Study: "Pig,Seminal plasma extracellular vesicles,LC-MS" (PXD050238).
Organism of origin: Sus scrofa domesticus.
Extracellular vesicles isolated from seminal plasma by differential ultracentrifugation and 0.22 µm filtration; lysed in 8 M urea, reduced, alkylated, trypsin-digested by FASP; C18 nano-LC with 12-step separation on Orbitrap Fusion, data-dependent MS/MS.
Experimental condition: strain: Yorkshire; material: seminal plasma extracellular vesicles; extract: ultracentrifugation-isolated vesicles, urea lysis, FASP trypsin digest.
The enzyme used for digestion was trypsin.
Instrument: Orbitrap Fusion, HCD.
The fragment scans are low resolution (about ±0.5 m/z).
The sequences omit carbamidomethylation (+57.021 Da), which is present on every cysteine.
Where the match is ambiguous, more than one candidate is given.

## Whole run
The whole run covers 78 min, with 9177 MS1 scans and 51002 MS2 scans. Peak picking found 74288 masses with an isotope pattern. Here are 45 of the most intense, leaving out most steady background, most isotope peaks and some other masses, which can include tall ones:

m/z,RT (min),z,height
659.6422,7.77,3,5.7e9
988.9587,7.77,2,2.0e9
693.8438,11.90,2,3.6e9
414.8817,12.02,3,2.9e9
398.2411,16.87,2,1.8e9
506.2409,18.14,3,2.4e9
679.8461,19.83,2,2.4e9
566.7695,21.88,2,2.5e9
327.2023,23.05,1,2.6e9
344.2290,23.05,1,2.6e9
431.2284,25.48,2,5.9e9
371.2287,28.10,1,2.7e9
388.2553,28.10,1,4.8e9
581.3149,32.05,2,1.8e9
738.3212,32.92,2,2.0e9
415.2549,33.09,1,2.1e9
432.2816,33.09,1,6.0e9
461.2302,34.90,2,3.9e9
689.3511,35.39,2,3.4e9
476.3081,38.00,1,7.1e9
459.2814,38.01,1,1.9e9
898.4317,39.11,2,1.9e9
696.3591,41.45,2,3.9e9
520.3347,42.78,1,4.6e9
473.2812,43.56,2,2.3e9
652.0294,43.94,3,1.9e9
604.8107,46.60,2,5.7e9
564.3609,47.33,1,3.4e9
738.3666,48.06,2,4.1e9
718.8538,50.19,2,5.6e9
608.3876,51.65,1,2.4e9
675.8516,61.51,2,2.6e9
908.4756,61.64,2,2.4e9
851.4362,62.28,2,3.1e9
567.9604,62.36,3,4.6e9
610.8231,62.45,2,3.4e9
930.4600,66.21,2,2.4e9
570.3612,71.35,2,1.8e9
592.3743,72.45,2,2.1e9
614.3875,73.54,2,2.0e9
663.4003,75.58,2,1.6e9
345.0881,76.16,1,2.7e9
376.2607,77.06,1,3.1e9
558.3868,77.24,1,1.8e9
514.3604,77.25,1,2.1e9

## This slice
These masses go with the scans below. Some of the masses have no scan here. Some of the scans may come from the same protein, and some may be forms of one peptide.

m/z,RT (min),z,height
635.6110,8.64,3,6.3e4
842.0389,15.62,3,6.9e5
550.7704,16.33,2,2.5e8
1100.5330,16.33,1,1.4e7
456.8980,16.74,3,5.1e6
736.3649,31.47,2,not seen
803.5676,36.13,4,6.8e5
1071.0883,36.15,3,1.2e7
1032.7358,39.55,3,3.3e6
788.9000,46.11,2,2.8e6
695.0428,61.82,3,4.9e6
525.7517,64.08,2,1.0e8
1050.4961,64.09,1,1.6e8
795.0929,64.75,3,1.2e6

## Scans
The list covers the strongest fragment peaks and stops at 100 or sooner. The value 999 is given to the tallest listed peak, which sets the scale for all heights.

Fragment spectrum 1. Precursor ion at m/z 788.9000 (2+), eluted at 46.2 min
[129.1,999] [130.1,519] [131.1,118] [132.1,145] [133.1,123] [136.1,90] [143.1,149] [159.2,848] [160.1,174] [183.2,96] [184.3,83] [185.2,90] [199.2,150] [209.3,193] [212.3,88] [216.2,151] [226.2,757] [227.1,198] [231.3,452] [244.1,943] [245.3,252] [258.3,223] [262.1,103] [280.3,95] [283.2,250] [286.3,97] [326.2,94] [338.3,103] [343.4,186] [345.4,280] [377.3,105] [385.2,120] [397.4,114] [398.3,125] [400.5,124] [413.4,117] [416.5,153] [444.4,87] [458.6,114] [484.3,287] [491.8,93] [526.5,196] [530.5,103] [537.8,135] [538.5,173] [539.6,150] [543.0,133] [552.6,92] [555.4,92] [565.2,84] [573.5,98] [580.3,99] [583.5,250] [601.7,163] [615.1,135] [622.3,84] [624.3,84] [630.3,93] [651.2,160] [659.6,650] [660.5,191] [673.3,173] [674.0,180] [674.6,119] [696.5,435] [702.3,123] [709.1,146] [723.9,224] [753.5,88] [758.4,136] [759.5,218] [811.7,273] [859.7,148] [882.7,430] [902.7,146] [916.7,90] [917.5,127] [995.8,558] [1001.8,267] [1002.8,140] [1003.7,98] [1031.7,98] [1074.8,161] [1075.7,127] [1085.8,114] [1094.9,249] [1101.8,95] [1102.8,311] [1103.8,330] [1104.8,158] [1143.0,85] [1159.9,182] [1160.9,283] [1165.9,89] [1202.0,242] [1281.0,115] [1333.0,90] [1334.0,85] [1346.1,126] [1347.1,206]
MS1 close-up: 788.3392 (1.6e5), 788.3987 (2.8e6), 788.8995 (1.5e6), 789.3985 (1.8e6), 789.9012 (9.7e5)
Candidate peptides:
- KDPGKTCDVTGWVL isolated at M+1 (0.99)
Explained peaks: 132.1 [y1], 159.2 [Imm-W], 216.2 [a2], 226.2 [b2-H2O], 231.3 [y2], 244.1 [b2], 398.3 [b4], 526.5 [b5], 674.6 [y6], 902.7 [b8], 1001.8 [b9], 1002.8 [b9 isotope], 1102.8 [b10], 1333.0 [y12], 1334.0 [y12 isotope]

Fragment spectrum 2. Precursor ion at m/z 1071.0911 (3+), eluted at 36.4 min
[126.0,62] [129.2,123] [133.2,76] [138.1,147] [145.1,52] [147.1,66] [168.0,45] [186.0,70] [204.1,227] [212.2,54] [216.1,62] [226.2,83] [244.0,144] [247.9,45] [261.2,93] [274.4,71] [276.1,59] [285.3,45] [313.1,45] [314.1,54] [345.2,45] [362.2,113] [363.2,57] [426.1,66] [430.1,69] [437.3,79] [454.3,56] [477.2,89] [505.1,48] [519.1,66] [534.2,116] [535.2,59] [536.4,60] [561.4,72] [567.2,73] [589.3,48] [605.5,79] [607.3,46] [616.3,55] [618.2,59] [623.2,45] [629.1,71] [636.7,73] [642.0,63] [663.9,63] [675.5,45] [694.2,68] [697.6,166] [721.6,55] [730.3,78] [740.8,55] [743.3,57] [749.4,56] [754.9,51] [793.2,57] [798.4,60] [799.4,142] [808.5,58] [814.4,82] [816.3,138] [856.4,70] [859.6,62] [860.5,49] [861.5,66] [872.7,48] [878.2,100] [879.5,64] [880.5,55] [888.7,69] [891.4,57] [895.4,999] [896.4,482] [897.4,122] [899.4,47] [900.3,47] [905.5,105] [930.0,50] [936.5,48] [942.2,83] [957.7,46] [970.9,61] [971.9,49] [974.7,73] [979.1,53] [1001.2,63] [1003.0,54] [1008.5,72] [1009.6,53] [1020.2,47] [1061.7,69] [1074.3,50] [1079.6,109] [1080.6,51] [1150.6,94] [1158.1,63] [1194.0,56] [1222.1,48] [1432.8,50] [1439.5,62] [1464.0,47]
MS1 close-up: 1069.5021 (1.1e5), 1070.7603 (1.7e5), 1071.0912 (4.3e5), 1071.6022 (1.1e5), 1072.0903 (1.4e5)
Candidate peptides:
- DCEECTCGQDAISCCNTAAIPTGYDTNK (0.98)
Explained peaks: 129.2 [y1-H2O], 147.1 [y1], 261.2 [y2], 276.1 [b2], 345.2 [y3-NH3], 362.2 [y3], 477.2 [y4], 534.2 [b4], 694.2 [b5], 798.4 [y7], 895.4 [y8], 896.4 [y8 isotope], 979.1 [y18 2+], 1008.5 [y9], 1009.6 [y9 isotope], 1079.6 [y10], 1080.6 [y10 isotope], 1150.6 [y11], 1439.5 [b12]

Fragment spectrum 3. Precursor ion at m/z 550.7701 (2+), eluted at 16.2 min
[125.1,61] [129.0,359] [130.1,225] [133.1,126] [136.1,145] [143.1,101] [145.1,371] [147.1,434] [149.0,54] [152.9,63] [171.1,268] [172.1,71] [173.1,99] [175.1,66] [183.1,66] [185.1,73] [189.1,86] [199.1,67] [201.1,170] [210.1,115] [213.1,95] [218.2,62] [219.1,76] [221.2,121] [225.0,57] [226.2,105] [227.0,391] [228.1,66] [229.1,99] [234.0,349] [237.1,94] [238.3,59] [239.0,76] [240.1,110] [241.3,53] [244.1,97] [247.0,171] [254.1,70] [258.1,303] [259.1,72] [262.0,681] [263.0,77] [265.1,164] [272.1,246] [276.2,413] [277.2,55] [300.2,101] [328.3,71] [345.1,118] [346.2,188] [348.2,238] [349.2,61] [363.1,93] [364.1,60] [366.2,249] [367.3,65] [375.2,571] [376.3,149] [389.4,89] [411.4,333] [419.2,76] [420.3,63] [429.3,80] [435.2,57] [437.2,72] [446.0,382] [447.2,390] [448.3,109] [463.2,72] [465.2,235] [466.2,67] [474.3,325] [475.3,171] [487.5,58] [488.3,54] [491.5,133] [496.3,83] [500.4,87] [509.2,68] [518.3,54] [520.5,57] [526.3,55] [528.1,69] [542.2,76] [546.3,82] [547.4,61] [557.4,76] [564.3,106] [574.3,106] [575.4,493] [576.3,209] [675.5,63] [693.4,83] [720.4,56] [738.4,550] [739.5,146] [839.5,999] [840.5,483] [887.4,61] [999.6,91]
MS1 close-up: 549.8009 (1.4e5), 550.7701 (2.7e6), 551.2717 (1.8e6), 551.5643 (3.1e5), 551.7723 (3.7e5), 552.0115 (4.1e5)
Candidate peptides:
- TCTYTVVEK (0.99)
Explained peaks: 129.0 [y1-H2O], 136.1 [Imm-Y], 147.1 [y1], 234.0 [a2], 244.1 [b2-H2O], 258.1 [y2-H2O], 262.0 [b2], 276.2 [y2], 345.1 [b3-H2O], 363.1 [b3], 375.2 [y3], 376.3 [y3 isotope], 474.3 [y4], 500.4 [y8 2+], 526.3 [b4], 557.4 [y5-H2O], 575.4 [y5], 576.3 [y5 isotope], 720.4 [y6-H2O], 738.4 [y6], 739.5 [y6 isotope], 839.5 [y7], 840.5 [y7 isotope], 999.6 [y8]

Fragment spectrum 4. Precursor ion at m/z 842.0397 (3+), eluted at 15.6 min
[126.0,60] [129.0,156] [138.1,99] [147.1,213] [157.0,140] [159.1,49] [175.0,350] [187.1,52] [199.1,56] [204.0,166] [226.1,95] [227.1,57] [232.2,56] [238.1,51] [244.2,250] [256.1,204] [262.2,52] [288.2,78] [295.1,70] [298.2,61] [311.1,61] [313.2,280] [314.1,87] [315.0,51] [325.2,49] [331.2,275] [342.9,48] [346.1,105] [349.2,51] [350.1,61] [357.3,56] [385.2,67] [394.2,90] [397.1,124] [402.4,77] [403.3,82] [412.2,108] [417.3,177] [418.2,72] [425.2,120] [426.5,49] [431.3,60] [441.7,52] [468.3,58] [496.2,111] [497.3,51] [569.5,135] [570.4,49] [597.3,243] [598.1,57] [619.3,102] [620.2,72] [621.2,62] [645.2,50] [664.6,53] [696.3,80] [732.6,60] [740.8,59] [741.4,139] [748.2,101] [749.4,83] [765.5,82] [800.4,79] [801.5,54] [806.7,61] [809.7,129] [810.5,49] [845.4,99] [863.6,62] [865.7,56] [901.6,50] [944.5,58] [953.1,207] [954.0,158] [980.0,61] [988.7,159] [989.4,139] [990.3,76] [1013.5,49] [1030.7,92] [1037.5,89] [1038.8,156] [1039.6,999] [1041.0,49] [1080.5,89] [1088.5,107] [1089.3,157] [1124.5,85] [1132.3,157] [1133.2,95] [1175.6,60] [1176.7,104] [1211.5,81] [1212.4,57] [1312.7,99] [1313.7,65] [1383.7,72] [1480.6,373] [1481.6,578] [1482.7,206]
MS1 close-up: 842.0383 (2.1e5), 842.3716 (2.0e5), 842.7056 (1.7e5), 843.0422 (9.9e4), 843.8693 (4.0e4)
Candidate peptides:
- SSSSVTASEAHPATSSSSDESDLER (0.99)
Explained peaks: 147.1 [a2], 157.0 [b2-H2O or y1-H2O], 175.0 [y1 or b2], 244.2 [b3-H2O], 262.2 [b3], 331.2 [b4-H2O], 349.2 [b4], 417.3 [y3], 619.3 [y5], 740.8 [y14 2+], 748.2 [y6], 809.7 [y15 2+], 863.6 [y7], 953.1 [y18 2+], 988.7 [y19 2+], 1037.5 [y9], 1038.8 [y20 2+], 1088.5 [y21 2+], 1124.5 [y10], 1132.3 [y22 2+], 1211.5 [y11], 1312.7 [y12], 1383.7 [y13], 1480.6 [y14]

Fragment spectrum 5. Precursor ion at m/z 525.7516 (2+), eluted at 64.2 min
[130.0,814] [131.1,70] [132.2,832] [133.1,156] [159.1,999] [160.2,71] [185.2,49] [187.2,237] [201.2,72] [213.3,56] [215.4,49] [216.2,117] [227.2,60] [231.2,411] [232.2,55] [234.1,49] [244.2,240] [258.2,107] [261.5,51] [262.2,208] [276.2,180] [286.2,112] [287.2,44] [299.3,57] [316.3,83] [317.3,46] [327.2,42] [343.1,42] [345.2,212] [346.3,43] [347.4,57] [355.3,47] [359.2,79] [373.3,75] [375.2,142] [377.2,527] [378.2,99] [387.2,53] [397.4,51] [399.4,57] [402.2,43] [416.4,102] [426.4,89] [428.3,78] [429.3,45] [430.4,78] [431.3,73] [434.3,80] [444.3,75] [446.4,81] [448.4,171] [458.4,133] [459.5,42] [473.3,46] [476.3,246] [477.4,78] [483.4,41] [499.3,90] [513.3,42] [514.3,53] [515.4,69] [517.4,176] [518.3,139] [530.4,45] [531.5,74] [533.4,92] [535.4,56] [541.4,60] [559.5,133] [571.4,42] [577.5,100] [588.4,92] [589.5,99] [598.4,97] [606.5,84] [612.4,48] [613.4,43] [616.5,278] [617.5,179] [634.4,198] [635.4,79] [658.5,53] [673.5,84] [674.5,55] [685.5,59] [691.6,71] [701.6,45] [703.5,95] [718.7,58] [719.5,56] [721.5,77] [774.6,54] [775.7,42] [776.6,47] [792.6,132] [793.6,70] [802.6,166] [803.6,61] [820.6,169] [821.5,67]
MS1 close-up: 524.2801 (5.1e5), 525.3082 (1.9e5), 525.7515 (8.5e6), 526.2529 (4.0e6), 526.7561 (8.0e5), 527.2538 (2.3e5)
Candidate peptides:
- TCDVTGWVL (0.99)
Explained peaks: 132.2 [y1], 159.1 [Imm-W], 213.3 [y2-H2O], 231.2 [y2], 234.1 [a2], 244.2 [b2-H2O], 262.2 [b2], 359.2 [b3-H2O], 377.2 [b3], 378.2 [b3 isotope], 399.4 [y3-H2O], 476.3 [b4], 477.4 [b4 isotope], 634.4 [b6], 635.4 [b6 isotope]

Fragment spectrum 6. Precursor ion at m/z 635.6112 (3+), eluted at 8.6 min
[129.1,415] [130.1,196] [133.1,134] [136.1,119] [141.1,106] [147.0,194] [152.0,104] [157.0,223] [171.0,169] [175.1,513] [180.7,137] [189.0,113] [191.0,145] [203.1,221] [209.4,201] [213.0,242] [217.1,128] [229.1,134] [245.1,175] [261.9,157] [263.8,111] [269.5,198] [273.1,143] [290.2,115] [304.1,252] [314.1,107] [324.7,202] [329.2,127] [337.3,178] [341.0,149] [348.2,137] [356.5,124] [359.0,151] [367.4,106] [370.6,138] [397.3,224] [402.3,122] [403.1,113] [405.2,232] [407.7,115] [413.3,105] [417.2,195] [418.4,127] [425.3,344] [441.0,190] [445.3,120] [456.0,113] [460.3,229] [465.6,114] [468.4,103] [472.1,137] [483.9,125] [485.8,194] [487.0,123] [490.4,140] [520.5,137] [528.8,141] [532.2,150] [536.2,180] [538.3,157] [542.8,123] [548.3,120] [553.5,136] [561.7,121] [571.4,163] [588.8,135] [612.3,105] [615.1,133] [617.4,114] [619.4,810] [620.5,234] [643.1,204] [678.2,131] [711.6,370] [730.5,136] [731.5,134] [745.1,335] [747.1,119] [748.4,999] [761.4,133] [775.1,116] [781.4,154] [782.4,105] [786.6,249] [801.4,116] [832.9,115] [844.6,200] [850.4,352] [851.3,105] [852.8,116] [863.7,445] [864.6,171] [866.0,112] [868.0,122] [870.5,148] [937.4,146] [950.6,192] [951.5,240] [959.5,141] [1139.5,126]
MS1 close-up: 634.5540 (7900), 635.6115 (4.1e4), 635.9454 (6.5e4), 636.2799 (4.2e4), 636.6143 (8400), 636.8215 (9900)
Relative to scan 4, this peptide measures about 619.29 Da lighter. Shared peaks include that scan's y3, y5, y6 and y7.
Candidate peptides:
- SEAHPATSSSSDESDLER (0.99)
Explained peaks: 175.1 [y1], 217.1 [b2], 261.9 [b5 2+], 304.1 [y2], 417.2 [y3], 425.3 [b4], 532.2 [y4], 619.4 [y5], 620.5 [y5 isotope], 745.1 [b15 2+], 748.4 [y6], 781.4 [b8], 801.4 [b16 2+], 850.4 [b9-H2O], 851.3 [b9-H2O isotope], 863.7 [y7], 864.6 [y7 isotope], 866.0 [b17 2+], 950.6 [y8]

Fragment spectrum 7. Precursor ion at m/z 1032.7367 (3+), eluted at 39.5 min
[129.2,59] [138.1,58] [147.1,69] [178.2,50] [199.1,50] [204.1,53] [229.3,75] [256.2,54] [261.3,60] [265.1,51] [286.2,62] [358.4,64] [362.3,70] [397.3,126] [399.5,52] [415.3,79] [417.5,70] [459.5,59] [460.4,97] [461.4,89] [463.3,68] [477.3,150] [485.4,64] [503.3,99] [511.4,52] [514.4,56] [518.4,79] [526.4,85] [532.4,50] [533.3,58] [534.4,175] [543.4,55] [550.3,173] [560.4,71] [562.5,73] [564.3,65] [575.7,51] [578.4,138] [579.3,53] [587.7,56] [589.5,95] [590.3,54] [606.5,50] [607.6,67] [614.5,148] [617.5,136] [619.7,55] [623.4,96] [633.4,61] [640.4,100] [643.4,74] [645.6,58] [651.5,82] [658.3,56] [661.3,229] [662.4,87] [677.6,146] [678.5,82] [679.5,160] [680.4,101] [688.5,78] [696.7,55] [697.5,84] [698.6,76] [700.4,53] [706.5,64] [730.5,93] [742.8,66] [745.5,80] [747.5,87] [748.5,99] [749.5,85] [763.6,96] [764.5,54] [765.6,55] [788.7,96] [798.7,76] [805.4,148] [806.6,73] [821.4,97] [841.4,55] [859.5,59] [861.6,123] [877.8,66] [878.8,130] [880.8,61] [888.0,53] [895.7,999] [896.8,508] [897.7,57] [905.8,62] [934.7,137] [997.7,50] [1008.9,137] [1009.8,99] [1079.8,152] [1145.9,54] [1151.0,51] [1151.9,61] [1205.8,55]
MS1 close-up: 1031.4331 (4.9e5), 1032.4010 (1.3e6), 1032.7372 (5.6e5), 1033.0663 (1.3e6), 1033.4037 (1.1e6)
Compared with scan 2, this peptide measures about 115.06 Da lighter. Recurring here: scan 2's y2, y3, y4, y7, y8, y9 and y10.
Candidate peptides:
- CEECTCGQDAISCCNTAAIPTGYDTNK (0.90)
Explained peaks: 261.3 [y2], 362.3 [y3], 460.4 [y4-NH3], 477.3 [y4], 623.4 [y5-NH3], 640.4 [y5], 679.5 [y6-H2O], 697.5 [y6], 763.6 [y14 2+], 798.7 [y7], 895.7 [y8], 896.8 [y8 isotope], 934.7 [y17-H2O 2+], 1008.9 [y9], 1079.8 [y10]

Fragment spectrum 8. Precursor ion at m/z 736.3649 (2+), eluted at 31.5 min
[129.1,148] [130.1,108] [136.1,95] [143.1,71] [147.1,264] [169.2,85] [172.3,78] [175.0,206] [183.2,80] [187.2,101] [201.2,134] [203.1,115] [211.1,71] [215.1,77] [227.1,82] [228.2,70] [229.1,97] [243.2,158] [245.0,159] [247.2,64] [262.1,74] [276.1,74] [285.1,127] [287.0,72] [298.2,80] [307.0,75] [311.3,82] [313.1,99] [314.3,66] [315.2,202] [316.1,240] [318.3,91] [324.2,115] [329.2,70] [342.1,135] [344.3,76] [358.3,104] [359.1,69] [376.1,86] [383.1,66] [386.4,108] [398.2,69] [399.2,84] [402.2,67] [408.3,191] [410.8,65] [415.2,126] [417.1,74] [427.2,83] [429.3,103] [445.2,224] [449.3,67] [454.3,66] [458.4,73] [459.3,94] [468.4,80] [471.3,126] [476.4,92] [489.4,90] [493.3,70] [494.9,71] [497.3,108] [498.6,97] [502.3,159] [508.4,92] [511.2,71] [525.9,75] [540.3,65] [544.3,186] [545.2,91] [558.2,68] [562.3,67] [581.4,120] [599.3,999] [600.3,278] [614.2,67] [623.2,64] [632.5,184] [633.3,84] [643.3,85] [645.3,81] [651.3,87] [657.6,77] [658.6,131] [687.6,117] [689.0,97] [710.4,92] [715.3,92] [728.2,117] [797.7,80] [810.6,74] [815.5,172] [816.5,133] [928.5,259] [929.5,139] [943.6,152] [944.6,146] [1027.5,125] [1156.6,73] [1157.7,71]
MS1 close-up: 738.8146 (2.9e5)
Candidate peptides:
- SDIEVISEPPEEK (0.99)
Explained peaks: 129.1 [y1-H2O], 147.1 [y1], 175.0 [a2], 203.1 [b2], 276.1 [y2], 298.2 [b3-H2O], 316.1 [b3], 408.3 [y7 2+], 417.1 [a4], 427.2 [b4-H2O], 445.2 [b4], 502.3 [y4], 544.3 [b5], 599.3 [y5], 600.3 [y5 isotope], 710.4 [y6-H2O], 815.5 [y7], 928.5 [y8], 929.5 [y8 isotope], 1027.5 [y9], 1156.6 [y10]

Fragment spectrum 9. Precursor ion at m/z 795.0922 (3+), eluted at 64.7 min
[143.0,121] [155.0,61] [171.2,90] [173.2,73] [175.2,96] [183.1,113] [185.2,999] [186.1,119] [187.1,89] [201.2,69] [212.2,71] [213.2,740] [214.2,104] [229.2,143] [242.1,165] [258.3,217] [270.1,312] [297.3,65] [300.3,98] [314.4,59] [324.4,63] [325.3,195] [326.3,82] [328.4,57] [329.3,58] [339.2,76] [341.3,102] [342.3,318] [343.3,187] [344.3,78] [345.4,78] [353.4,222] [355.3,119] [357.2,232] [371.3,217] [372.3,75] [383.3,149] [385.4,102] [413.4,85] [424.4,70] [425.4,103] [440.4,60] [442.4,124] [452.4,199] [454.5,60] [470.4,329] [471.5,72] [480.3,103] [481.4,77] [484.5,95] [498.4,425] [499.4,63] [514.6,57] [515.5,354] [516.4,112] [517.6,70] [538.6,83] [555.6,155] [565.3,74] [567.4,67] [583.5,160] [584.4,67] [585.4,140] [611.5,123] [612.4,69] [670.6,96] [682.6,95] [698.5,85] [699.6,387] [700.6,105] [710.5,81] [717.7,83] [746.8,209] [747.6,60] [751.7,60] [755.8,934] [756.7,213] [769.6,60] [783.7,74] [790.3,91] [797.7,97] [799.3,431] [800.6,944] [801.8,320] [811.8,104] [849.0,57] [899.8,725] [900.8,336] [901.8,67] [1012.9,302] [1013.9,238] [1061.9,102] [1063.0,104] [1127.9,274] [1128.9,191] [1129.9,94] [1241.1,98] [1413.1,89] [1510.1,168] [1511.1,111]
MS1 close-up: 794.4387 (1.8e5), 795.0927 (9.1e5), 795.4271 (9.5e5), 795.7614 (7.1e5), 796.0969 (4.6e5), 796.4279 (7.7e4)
Candidate peptides:
- EQSLPSVMGSIPEGVLEDIKVR (0.90)
Explained peaks: 175.2 [y1], 258.3 [b2 or y4 2+], 498.4 [y4-NH3], 499.4 [y4-NH3 isotope], 515.5 [y4], 516.4 [y4 isotope], 565.3 [b11 2+], 1127.9 [y21 2+]

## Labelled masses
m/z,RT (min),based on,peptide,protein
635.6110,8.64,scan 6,SEAHPATSSSSDESDLER,VASP
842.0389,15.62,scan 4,SSSSVTASEAHPATSSSSDESDLER,VASP
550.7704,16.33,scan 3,TCTYTVVEK,Beta-microseminoprotein (A0A4X1VGS5)
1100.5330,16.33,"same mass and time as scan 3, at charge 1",TCTYTVVEK,Beta-microseminoprotein (A0A4X1VGS5)
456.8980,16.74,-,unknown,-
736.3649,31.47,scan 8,SDIEVISEPPEEK,SRGAP2
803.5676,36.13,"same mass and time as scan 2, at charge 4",DCEECTCGQDAISCCNTAAIPTGYDTNK,Beta-microseminoprotein (A0A4X1VGS5)
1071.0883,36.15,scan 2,DCEECTCGQDAISCCNTAAIPTGYDTNK,Beta-microseminoprotein (A0A4X1VGS5)
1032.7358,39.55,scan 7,CEECTCGQDAISCCNTAAIPTGYDTNK,Beta-microseminoprotein (A0A4X1VGS5)
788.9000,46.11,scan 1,KDPGKTCDVTGWVL isolated at M+1,Beta-microseminoprotein (A0A4X1VGS5)
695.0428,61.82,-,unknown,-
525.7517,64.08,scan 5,TCDVTGWVL,Beta-microseminoprotein (A0A4X1VGS5)
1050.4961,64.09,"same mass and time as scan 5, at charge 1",TCDVTGWVL,Beta-microseminoprotein (A0A4X1VGS5)
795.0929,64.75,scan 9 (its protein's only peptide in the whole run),EQSLPSVMGSIPEGVLEDIKVR,ACTR10 (rests on one peptide)

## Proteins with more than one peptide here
- Scans 1, 2, 3, 5 and 7: 5 peptides of Beta-microseminoprotein (A0A4X1VGS5). These scans cover residues 53-80 and 89-111 of its 111 residues.
- Scans 4 and 6: 2 peptides of Vasodilator-stimulated phosphoprotein (VASP, A0A8D1F6U7). These scans cover residues 416-440 of its 474 residues.